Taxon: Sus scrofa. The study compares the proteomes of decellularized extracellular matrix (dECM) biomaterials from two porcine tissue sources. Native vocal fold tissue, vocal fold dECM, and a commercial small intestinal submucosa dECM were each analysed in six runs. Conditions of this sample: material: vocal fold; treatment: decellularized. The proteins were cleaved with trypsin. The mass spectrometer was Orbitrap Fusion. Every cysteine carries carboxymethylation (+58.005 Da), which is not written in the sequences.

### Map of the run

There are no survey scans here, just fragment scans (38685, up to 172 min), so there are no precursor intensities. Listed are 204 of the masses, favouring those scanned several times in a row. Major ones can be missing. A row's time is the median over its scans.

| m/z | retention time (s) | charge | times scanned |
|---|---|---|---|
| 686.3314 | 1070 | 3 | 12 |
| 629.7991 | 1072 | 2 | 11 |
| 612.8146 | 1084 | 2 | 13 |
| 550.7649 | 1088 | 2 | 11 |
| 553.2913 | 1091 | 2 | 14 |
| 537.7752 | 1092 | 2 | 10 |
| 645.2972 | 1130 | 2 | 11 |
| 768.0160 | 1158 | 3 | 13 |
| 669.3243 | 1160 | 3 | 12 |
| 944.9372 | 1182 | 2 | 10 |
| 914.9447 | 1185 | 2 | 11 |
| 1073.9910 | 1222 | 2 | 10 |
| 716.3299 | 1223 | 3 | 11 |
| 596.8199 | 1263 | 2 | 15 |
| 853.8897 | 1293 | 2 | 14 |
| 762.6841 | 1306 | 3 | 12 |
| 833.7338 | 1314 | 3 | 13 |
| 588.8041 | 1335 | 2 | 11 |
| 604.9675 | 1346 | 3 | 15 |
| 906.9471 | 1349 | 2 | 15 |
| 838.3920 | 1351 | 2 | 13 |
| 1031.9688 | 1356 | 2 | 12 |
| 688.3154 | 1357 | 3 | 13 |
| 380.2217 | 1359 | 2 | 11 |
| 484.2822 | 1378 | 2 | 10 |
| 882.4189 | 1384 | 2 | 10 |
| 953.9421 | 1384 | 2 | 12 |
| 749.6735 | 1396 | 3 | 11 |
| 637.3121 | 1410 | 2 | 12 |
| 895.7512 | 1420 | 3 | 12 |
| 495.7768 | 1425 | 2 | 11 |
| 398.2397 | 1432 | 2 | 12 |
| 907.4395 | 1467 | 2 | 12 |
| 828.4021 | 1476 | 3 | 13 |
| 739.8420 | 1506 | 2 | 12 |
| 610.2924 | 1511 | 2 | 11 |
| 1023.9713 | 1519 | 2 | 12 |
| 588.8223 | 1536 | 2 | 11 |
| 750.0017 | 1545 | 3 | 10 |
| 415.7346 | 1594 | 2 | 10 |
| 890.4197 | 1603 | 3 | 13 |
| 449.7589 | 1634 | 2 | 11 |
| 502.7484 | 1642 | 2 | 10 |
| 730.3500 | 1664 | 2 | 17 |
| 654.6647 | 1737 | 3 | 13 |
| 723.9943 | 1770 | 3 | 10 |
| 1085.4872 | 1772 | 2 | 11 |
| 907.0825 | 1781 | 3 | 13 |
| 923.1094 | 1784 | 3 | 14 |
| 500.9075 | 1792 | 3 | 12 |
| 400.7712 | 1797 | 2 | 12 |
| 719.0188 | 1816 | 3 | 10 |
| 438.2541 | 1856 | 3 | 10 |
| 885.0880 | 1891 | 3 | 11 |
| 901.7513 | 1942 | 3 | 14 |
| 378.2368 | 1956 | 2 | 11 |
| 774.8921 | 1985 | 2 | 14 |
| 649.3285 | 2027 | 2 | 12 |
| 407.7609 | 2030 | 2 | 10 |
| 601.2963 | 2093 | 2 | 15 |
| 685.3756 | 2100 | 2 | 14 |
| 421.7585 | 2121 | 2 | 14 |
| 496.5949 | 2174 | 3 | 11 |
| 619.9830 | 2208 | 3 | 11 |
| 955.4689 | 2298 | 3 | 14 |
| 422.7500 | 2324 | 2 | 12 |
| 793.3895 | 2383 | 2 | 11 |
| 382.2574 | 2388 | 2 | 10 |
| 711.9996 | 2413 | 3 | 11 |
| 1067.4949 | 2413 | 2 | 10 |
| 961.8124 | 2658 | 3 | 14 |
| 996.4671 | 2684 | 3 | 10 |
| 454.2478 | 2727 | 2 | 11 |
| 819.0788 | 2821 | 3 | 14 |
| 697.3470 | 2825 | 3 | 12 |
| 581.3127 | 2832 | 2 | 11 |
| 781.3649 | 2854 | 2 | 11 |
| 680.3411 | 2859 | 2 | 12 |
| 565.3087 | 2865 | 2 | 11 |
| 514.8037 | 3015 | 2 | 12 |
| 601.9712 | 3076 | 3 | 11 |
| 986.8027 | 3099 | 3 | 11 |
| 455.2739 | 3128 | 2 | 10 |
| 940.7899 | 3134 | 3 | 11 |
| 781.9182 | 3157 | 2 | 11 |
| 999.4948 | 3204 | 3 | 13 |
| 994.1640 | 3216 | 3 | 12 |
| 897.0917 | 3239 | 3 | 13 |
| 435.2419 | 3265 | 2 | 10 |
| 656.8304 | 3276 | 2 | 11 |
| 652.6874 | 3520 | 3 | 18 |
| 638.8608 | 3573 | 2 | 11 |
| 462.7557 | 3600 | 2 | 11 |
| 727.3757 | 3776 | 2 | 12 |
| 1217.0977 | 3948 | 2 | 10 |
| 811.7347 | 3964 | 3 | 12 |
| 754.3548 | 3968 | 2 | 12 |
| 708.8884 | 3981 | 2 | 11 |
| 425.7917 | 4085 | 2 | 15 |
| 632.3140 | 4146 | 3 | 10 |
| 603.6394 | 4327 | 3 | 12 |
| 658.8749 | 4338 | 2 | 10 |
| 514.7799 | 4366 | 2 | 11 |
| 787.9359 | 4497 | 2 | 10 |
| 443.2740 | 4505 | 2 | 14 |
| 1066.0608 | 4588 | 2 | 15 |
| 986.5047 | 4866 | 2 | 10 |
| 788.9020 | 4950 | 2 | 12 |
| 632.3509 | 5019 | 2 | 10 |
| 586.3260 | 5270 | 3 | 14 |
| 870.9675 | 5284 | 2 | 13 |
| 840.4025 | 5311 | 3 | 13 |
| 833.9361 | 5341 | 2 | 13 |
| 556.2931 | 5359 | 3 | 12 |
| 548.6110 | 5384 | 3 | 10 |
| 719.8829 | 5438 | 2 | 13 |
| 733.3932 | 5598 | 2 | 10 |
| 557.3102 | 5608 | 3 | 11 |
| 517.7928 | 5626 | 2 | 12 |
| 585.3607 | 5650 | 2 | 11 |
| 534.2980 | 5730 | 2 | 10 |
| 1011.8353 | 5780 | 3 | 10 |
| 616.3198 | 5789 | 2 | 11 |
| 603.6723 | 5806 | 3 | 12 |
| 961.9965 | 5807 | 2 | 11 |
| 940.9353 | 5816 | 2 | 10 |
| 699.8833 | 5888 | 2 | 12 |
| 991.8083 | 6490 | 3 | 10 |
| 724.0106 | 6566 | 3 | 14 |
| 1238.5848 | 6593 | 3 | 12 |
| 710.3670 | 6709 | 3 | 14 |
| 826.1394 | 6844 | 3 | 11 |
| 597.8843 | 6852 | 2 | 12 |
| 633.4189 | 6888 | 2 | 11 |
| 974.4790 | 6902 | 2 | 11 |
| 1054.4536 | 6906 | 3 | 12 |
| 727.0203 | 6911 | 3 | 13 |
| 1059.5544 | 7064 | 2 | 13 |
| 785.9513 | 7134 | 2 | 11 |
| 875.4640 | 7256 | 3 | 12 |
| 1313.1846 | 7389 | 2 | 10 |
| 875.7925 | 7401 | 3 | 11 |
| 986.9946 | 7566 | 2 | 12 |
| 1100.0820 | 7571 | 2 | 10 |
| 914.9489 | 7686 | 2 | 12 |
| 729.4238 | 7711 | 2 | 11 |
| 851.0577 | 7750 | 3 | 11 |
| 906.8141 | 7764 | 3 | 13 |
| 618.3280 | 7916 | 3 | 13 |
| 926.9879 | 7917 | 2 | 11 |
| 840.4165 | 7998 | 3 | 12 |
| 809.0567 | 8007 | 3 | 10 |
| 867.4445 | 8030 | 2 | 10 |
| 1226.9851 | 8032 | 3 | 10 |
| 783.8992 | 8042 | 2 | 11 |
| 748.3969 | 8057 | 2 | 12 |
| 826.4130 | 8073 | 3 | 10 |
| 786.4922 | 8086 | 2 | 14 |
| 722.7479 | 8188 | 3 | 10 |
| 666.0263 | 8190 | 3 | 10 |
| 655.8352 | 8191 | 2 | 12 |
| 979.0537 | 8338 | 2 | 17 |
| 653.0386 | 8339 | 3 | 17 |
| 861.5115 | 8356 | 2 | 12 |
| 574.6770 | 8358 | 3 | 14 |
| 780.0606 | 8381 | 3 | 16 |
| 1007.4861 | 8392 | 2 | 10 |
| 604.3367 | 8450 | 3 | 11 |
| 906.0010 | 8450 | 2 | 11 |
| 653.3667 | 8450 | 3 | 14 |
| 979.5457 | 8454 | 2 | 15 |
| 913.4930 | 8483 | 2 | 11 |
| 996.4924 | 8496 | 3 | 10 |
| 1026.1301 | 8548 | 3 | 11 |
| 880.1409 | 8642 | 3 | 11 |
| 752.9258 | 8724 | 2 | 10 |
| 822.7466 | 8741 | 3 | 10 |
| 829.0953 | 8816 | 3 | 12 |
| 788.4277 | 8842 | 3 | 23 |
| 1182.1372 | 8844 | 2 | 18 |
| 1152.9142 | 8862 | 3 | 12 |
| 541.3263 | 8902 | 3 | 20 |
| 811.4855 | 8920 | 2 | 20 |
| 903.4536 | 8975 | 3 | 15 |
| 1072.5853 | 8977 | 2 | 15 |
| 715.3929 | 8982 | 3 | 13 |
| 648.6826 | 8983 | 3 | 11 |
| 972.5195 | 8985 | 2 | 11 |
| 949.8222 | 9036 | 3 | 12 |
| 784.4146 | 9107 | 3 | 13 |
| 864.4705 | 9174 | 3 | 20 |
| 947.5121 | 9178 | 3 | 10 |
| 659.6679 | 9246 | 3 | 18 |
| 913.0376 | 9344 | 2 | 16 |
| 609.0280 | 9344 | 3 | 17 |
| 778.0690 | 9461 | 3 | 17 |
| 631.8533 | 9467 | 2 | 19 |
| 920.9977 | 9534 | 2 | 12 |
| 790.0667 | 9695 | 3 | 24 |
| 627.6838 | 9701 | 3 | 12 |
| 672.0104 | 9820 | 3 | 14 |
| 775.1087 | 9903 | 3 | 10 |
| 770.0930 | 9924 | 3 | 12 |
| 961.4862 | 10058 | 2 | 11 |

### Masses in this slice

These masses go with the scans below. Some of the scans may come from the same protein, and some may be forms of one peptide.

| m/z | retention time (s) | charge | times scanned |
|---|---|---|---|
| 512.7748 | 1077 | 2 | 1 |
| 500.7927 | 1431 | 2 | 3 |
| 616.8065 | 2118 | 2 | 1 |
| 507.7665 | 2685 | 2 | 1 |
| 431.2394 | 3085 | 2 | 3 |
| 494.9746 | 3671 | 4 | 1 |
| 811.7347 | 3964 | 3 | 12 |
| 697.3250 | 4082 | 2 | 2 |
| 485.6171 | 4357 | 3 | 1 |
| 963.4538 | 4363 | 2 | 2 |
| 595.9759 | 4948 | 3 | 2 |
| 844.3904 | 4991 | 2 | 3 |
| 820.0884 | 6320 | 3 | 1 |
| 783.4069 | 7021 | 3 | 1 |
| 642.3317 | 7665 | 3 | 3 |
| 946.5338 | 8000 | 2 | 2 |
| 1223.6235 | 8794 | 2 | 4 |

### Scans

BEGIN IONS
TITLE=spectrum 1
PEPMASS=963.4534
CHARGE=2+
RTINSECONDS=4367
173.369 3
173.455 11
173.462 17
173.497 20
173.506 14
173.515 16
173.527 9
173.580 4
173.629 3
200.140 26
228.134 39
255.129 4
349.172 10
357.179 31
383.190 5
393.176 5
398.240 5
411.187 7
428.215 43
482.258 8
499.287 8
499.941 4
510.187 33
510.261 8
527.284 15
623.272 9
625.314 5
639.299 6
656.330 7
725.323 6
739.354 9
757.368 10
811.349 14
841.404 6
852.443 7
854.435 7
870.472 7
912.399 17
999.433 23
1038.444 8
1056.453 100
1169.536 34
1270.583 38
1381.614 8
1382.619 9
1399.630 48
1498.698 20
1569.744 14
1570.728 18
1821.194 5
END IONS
Match: NLEAVETLGSTSTICSDK
Probability correct: 0.99
Ions assigned: [(200.140, "a_2"), (228.134, "b_2"), (349.172, "y_3"), (357.179, "b_3"), (411.187, "b_4-NH3"), (428.215, "b_4"), (499.287, "a_5"), (510.187, "y_4"), (510.261, "b_5-NH3"), (527.284, "b_5"), (623.272, "y_5"), (639.299, "b_6-NH3"), (656.330, "b_6"), (739.354, "b_7-H2O"), (757.368, "b_7"), (811.349, "y_7"), (852.443, "b_8-H2O"), (912.399, "y_8"), (999.433, "y_9"), (1038.444, "y_10-H2O"), (1056.453, "y_10"), (1169.536, "y_11"), (1270.583, "y_12"), (1381.614, "y_13-H2O"), (1382.619, "y_13-NH3"), (1399.630, "y_13"), (1498.698, "y_14"), (1569.744, "y_15")]

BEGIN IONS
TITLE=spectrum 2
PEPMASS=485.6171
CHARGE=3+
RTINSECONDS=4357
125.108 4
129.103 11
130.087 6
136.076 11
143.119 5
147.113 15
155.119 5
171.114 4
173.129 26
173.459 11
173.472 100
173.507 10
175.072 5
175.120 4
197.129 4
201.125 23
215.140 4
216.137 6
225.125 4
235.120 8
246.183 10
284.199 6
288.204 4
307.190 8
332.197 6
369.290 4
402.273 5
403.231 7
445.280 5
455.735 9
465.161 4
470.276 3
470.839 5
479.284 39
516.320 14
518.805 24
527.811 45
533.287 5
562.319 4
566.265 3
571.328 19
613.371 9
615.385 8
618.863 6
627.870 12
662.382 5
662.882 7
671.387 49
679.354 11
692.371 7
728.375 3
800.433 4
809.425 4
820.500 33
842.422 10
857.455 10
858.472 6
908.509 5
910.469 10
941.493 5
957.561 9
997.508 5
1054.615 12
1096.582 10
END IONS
Match: LSLSPHGTFLGVVK
Probability correct: 0.99
Ions assigned: [(129.103, "y_1-H2O"), (130.087, "y_1-NH3"), (143.119, "int. LG-CO"), (147.113, "y_1"), (171.114, "int. LG"), (173.129, "y_3²⁺"), (201.125, "b_2"), (235.120, "int. PH"), (246.183, "y_2"), (402.273, "y_4"), (470.276, "y_9-H2O²⁺"), (479.284, "y_9²⁺"), (518.805, "y_10-H2O²⁺"), (527.811, "y_10²⁺"), (562.319, "y_11-H2O²⁺"), (571.328, "y_11²⁺"), (618.863, "y_12-H2O²⁺"), (627.870, "y_12²⁺"), (662.382, "y_13-H2O²⁺"), (662.882, "y_13-H2O²⁺+i"), (671.387, "y_13²⁺"), (820.500, "y_8"), (957.561, "y_9"), (1054.615, "y_10")]

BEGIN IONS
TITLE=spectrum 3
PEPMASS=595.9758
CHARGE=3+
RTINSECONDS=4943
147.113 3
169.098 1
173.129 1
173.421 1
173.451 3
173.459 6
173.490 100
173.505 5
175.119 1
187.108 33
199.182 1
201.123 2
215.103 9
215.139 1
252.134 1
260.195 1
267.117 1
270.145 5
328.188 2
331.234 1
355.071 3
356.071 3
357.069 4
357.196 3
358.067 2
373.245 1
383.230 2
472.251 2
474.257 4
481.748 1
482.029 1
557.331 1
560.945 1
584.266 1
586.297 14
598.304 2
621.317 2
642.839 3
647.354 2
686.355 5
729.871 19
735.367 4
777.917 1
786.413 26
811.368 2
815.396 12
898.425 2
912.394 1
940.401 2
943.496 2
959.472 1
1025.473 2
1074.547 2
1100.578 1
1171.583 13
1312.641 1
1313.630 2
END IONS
Match: DVLSSLPMKPCPEAIK
Probability correct: 0.99
Ions assigned: [(147.113, "y_1"), (173.129, "int. LS-CO"), (187.108, "a_2"), (201.123, "int. LS"), (215.103, "b_2"), (260.195, "y_2"), (328.188, "b_3"), (331.234, "y_3"), (357.196, "int. PMK"), (472.251, "y_8²⁺"), (557.331, "y_5"), (586.297, "y_10²⁺"), (642.839, "y_11²⁺"), (686.355, "y_12²⁺"), (729.871, "y_13²⁺"), (786.413, "y_14²⁺"), (815.396, "y_7"), (943.496, "y_8"), (1171.583, "y_10")]

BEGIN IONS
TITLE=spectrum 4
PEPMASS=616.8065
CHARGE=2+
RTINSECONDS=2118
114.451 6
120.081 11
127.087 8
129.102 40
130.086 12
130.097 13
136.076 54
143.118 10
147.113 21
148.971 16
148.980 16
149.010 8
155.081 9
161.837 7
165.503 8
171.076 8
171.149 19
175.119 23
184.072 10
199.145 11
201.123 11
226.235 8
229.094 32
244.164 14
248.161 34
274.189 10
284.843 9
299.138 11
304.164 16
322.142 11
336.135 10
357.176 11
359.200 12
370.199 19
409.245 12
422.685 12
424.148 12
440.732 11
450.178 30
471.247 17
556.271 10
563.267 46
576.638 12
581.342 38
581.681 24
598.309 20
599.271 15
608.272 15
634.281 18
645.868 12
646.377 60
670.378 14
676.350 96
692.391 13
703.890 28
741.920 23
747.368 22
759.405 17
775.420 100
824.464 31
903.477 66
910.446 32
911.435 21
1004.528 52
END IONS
Match: NNTQVLINCR
Probability correct: 0.99
Ions assigned: [(175.119, "y_1"), (229.094, "b_2"), (336.135, "y_2"), (450.178, "y_3"), (563.267, "y_4"), (676.350, "y_5"), (775.420, "y_6"), (903.477, "y_7"), (1004.528, "y_8")]

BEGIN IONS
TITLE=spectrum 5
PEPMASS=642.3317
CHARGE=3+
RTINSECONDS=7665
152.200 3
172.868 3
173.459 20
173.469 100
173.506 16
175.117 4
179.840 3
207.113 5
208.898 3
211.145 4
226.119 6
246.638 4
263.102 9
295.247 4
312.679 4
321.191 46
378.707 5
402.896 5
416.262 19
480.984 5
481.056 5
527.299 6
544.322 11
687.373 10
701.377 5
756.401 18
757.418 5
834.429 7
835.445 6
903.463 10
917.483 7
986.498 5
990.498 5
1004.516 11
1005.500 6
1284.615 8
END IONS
Match: LPLFSEFTSFDPQGALR
Probability correct: 0.99
Ions assigned: [(175.117, "y_1"), (211.145, "b_2"), (226.119, "int. PQ"), (263.102, "int. FD"), (312.679, "y_6-NH3²⁺"), (321.191, "y_6²⁺"), (378.707, "y_7²⁺"), (416.262, "y_4"), (527.299, "y_5-NH3"), (544.322, "y_5"), (687.373, "b_6"), (756.401, "y_7"), (834.429, "b_7"), (903.463, "y_8"), (917.483, "b_8-H2O"), (990.498, "y_9"), (1004.516, "b_9-H2O"), (1284.615, "b_11")]

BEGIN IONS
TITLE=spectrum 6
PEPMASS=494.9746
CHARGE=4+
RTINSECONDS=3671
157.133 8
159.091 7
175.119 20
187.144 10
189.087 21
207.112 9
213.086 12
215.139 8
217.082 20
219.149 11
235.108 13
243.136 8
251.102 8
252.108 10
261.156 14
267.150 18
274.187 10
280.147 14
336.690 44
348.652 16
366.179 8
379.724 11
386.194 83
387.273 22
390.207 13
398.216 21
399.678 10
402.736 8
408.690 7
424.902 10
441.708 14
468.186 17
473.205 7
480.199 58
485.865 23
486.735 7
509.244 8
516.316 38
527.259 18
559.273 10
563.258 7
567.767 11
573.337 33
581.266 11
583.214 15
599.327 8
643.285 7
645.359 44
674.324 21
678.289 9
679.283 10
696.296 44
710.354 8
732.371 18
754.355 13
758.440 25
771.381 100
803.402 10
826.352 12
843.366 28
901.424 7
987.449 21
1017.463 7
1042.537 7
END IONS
Match: LDHNTDFFSEPFEHNK
Probability correct: 0.99
Ions assigned: [(189.087, "int. TD-CO"), (207.112, "int. FS-CO"), (217.082, "int. TD"), (235.108, "int. FS"), (252.108, "int. HN"), (261.156, "y_2"), (348.652, "b_6²⁺"), (366.179, "b_3"), (386.194, "y_6²⁺"), (398.216, "y_3"), (441.708, "y_7-H2O²⁺"), (468.186, "int. DHNT"), (509.244, "y_4-H2O"), (527.259, "y_4"), (563.258, "b_5-H2O"), (567.767, "y_9²⁺"), (581.266, "b_5"), (643.285, "b_11-H2O²⁺"), (674.324, "y_5"), (678.289, "b_6-H2O"), (696.296, "b_6"), (754.355, "y_6-NH3"), (771.381, "y_6"), (843.366, "b_7"), (987.449, "y_8")]

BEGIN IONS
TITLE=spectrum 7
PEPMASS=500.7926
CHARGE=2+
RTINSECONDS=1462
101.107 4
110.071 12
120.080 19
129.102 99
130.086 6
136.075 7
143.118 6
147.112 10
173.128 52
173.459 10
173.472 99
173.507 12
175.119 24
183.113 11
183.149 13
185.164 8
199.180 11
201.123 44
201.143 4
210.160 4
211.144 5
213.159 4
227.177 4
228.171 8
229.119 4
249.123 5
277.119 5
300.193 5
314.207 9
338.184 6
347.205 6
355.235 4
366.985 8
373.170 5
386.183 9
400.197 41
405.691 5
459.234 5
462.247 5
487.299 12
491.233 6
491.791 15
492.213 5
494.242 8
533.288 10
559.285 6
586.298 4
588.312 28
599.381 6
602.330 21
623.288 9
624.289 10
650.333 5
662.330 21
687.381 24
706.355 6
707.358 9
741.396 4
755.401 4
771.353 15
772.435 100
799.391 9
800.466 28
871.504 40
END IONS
Match: TVIVTPSQR
Probability correct: 0.60
Ions assigned: [(173.128, "a_2"), (175.119, "y_1"), (183.113, "b_2-H2O"), (201.123, "b_2"), (314.207, "b_3"), (491.791, "prec-H2O²⁺"), (588.312, "y_5"), (687.381, "y_6"), (800.466, "y_7")]

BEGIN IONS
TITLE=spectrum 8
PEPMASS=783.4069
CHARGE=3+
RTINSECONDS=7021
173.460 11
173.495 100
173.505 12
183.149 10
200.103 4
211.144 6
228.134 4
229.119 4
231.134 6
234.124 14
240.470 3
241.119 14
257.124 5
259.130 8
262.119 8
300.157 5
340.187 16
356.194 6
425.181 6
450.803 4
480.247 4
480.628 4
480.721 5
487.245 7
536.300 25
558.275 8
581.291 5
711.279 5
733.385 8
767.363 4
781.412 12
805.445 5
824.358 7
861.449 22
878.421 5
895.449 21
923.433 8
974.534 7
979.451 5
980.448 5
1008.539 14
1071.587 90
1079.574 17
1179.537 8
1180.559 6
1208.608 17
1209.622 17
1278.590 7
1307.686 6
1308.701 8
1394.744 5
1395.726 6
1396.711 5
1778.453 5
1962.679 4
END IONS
Match: NFYGGNGIVGAQVPLGAGIALACK
Probability correct: 0.90
Ions assigned: [(228.134, "int. VGA"), (234.124, "a_2"), (257.124, "int. GAQ"), (262.119, "b_2"), (356.194, "int. VGAQ"), (425.181, "b_3"), (536.300, "y_11²⁺"), (733.385, "y_7"), (861.449, "y_9"), (974.534, "y_10"), (1071.587, "y_11")]

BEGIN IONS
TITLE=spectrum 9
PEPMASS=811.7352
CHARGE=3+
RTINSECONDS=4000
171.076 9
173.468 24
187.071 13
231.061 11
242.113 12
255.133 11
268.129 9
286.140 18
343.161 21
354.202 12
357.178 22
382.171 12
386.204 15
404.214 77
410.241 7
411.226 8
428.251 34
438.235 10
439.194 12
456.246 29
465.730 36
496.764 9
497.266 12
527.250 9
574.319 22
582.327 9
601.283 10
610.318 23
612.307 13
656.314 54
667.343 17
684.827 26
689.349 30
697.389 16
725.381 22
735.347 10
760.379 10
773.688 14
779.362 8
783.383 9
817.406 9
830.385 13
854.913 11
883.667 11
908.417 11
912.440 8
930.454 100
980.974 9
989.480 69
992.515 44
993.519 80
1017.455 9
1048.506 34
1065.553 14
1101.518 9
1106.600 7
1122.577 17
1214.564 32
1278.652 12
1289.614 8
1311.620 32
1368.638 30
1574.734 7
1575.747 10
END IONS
Match: none found

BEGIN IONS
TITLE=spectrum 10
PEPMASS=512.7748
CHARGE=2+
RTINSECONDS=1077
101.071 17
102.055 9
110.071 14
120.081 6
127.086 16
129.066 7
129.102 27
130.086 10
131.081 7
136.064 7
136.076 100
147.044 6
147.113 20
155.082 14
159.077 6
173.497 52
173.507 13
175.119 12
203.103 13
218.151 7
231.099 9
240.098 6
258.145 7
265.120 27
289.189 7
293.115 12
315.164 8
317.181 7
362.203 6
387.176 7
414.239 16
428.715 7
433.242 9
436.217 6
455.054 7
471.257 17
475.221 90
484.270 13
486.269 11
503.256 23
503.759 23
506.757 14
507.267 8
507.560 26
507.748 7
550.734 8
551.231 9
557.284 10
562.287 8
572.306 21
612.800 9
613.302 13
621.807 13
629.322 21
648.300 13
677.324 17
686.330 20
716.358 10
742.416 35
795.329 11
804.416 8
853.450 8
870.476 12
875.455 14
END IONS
Match: GPQGLTGPP(+15.99)GK
Probability correct: 0.70
Ions assigned: [(101.071, "Q immonium"), (127.086, "a_2"), (129.102, "y_1-H2O"), (130.086, "y_1-NH3"), (147.113, "y_1"), (155.082, "b_2"), (317.181, "y_3"), (414.239, "y_4"), (436.217, "b_5-NH3"), (471.257, "y_5"), (484.270, "y_10²⁺"), (572.306, "y_6"), (742.416, "y_8"), (853.450, "y_9-NH3"), (870.476, "y_9")]

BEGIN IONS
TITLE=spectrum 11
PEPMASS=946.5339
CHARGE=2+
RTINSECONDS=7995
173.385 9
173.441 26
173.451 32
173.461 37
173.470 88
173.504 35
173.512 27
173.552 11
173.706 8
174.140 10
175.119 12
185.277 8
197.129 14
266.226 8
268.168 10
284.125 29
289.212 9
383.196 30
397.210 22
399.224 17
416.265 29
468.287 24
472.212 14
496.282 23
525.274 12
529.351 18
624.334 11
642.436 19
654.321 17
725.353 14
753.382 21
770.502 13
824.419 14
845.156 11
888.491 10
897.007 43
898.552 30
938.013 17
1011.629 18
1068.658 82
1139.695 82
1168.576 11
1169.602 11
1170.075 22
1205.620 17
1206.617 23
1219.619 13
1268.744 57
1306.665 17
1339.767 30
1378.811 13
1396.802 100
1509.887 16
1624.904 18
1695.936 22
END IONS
Match: VPADLGAEAGLQQLLGALR
Probability correct: 0.99
Ions assigned: [(175.119, "y_1"), (197.129, "b_2"), (268.168, "b_3"), (284.125, "int. PAD"), (383.196, "b_4"), (397.210, "int. PADL"), (416.265, "y_4"), (468.287, "a_5"), (496.282, "b_5"), (525.274, "int. PADLGA"), (529.351, "y_5"), (624.334, "b_7"), (642.436, "y_6"), (753.382, "b_8"), (770.502, "y_7"), (824.419, "b_9"), (888.491, "y_18-NH3²⁺"), (897.007, "y_18²⁺"), (898.552, "y_8"), (938.013, "prec-NH3²⁺"), (1011.629, "y_9"), (1068.658, "y_10"), (1139.695, "y_11"), (1268.744, "y_12"), (1339.767, "y_13"), (1378.811, "y_14-H2O"), (1396.802, "y_14"), (1509.887, "y_15"), (1624.904, "y_16"), (1695.936, "y_17")]

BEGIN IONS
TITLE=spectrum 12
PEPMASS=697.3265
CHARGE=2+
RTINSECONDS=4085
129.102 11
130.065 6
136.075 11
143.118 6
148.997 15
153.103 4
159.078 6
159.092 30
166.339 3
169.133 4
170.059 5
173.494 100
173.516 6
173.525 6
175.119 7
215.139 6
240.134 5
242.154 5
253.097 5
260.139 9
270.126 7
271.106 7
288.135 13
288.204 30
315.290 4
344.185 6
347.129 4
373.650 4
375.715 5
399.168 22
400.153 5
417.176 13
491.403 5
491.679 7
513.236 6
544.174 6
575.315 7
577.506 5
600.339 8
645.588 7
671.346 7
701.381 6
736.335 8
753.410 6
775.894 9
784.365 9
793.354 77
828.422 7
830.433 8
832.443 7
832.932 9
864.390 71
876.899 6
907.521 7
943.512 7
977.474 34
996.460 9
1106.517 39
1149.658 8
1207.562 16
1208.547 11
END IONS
Match: WTELAGCTADLR
Probability correct: 0.99
Ions assigned: [(159.092, "W immonium"), (175.119, "y_1"), (260.139, "a_2"), (270.126, "b_2-H2O"), (288.135, "b_2"), (288.204, "y_2"), (344.185, "int. TEL"), (399.168, "b_3-H2O"), (417.176, "b_3"), (575.315, "y_5"), (736.335, "y_6"), (793.354, "y_7"), (864.390, "y_8"), (977.474, "y_9"), (1106.517, "y_10"), (1207.562, "y_11")]

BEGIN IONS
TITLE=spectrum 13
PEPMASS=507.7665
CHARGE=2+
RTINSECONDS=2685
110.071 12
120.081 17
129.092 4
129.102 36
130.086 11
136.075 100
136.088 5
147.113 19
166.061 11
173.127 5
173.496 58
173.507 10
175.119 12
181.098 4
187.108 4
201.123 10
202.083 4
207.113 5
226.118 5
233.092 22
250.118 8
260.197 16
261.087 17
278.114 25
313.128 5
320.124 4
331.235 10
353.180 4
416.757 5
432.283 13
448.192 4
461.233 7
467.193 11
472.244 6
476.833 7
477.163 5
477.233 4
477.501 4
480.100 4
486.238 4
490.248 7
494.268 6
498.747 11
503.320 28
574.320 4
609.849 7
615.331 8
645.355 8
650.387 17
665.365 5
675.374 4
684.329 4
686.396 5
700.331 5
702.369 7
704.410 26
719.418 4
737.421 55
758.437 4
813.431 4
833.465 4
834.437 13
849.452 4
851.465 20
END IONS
Match: YNSFATALK
Probability correct: 0.99
Ions assigned: [(120.081, "F immonium"), (129.102, "y_1-H2O"), (130.086, "y_1-NH3"), (136.075, "Y immonium"), (147.113, "y_1"), (202.083, "int. NS"), (250.118, "a_2"), (260.197, "y_2"), (261.087, "b_2-NH3"), (278.114, "b_2"), (331.235, "y_3"), (432.283, "y_4"), (503.320, "y_5"), (650.387, "y_6"), (719.418, "y_7-H2O"), (737.421, "y_7"), (834.437, "y_8-NH3"), (851.465, "y_8")]

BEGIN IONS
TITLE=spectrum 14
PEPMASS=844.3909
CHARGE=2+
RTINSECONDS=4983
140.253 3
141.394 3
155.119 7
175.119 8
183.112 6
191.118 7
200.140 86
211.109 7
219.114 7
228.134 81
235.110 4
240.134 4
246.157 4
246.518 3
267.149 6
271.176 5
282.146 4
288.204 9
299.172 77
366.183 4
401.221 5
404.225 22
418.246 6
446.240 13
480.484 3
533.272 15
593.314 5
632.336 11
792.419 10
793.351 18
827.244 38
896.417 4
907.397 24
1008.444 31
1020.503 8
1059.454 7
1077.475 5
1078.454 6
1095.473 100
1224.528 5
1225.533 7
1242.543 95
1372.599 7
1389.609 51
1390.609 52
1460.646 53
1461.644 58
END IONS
Match: NIAFFSTNCVEGTAR
Probability correct: 0.99
Ions assigned: [(175.119, "y_1"), (191.118, "int. AF-CO"), (200.140, "a_2"), (211.109, "b_2-NH3"), (219.114, "int. AF"), (228.134, "b_2"), (235.110, "int. FS"), (246.157, "y_2"), (271.176, "a_3"), (282.146, "b_3-NH3"), (299.172, "b_3"), (366.183, "int. AFF"), (404.225, "y_4"), (418.246, "a_4"), (446.240, "b_4"), (533.272, "y_5"), (593.314, "b_5"), (632.336, "y_6"), (793.351, "y_7"), (907.397, "y_8"), (1008.444, "y_9"), (1077.475, "y_10-H2O"), (1078.454, "y_10-NH3"), (1095.473, "y_10"), (1224.528, "y_11-H2O"), (1225.533, "y_11-H2O+i"), (1242.543, "y_11"), (1372.599, "y_12-NH3"), (1389.609, "y_12"), (1390.609, "y_12+i"), (1460.646, "y_13"), (1461.644, "y_13+i")]

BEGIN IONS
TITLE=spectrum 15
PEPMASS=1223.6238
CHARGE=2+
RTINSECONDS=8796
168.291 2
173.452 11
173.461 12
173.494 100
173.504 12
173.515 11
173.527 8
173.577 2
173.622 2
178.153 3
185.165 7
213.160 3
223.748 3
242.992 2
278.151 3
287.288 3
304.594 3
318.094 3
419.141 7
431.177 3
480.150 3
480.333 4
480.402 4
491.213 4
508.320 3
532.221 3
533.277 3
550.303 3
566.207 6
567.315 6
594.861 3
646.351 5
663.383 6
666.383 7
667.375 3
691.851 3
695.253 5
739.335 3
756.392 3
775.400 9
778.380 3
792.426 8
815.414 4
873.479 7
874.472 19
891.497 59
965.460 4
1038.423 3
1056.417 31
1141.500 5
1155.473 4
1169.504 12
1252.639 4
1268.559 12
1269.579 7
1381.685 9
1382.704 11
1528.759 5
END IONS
Match: GPAPLNLEVPTYEFTSDDLVIVG
Probability correct: 0.90
Ions assigned: [(318.094, "int. SDD"), (419.141, "int. TSDD"), (431.177, "int. SDDL"), (491.213, "int. PTYE"), (533.277, "b_6-NH3"), (550.303, "b_6"), (567.315, "int. PLNLE"), (646.351, "b_7-NH3"), (663.383, "b_7"), (666.383, "int. PLNLEV"), (739.335, "int. PTYEFT"), (775.400, "b_8-NH3"), (792.426, "b_8"), (873.479, "b_9-H2O"), (874.472, "b_9-NH3"), (891.497, "b_9"), (1252.639, "b_12"), (1381.685, "b_13"), (1528.759, "b_14")]

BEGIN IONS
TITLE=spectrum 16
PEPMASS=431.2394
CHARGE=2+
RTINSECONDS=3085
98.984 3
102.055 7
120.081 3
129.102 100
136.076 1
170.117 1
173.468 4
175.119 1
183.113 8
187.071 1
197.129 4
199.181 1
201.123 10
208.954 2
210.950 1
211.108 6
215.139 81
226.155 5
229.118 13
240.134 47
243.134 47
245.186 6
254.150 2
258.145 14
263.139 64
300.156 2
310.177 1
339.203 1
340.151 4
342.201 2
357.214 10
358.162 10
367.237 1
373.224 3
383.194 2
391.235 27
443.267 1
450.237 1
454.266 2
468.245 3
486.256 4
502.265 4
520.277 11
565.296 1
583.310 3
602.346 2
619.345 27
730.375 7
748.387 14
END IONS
Match: unknown

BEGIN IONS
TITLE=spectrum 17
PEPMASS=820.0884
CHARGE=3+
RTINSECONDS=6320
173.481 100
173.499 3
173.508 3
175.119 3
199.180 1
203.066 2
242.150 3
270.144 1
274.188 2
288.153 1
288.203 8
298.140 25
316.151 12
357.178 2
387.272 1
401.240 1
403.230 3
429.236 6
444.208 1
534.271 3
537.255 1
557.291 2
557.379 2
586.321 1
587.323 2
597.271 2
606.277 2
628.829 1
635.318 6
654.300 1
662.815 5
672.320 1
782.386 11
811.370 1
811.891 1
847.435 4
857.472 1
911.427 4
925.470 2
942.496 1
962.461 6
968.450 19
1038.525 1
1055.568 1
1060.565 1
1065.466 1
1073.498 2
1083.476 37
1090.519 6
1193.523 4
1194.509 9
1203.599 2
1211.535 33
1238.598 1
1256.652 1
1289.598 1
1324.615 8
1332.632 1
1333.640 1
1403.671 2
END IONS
Match: QNLSKEELIAELQDCEGLIVR
Probability correct: 0.90
Ions assigned: [(175.119, "y_1"), (274.188, "y_2"), (387.272, "y_3"), (537.255, "y_9-NH3²⁺"), (557.379, "y_5"), (847.435, "y_7"), (925.470, "b_8-NH3"), (942.496, "b_8"), (962.461, "y_8"), (1055.568, "b_9"), (1073.498, "y_9-NH3"), (1090.519, "y_9"), (1203.599, "y_10"), (1332.632, "y_11"), (1333.640, "y_11+i"), (1403.671, "y_12")]
Likely interfering peptide: DSLLQDGEFTMDLR, charge 2, m/z 820.39; its peaks: b_2 203.066, y_2 288.203, b_3 316.151, y_3 403.230, b_4 429.236, y_4 534.271, b_5 557.291, y_5 635.318, b_6 672.320, y_6 782.386, y_7 911.427, y_8 968.450, y_9 1083.476, y_10 1211.535, y_11 1324.615

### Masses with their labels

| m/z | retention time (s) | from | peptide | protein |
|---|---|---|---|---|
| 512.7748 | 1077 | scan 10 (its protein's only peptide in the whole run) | GPQGLTGPP(+15.99)GK (uncertain) | COL11A2, if the peptide is right (rests on one peptide) |
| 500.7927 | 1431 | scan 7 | TVIVTPSQR (uncertain) | PCK2, if the peptide is right |
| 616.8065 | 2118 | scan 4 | NNTQVLINCR | SNRPD2 |
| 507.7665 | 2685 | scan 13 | YNSFATALK | CA3 |
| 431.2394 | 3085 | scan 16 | not assigned | - |
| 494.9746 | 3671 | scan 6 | LDHNTDFFSEPFEHNK | GBE1 |
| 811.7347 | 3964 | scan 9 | not assigned | - |
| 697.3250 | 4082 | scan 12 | WTELAGCTADLR | Lectin, mannose binding 2 (A0A8D2BUM3) |
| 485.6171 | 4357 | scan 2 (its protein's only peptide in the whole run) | LSLSPHGTFLGVVK | TNFSF13 (rests on one peptide) |
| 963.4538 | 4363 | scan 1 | NLEAVETLGSTSTICSDK | ATP1A1 (or a close relative) |
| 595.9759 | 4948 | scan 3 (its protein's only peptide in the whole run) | DVLSSLPMKPCPEAIK | CD9 (rests on one peptide) |
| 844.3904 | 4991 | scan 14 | NIAFFSTNCVEGTAR | ATP1A1 |
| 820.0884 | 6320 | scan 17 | QNLSKEELIAELQDCEGLIVR | PHGDH |
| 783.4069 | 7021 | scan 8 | NFYGGNGIVGAQVPLGAGIALACK | PDHA1 |
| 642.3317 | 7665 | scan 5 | LPLFSEFTSFDPQGALR | a variant or close relative of SLA class II histocompatibility antigen, DQ haplotype D alpha chain (P15981) |
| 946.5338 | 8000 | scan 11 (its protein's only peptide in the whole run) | VPADLGAEAGLQQLLGALR | SPR (rests on one peptide) |
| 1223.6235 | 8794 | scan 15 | GPAPLNLEVPTYEFTSDDLVIVG | UQCRFS1 |

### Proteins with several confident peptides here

- Scans 1 and 14: 2 peptides of Sodium/potassium-transporting ATPase subunit alpha-1 (ATP1A1, P05024). These scans cover residues 239-253 and 358-375 of its 1021 residues. 1 of the peptides could also come from a close relative.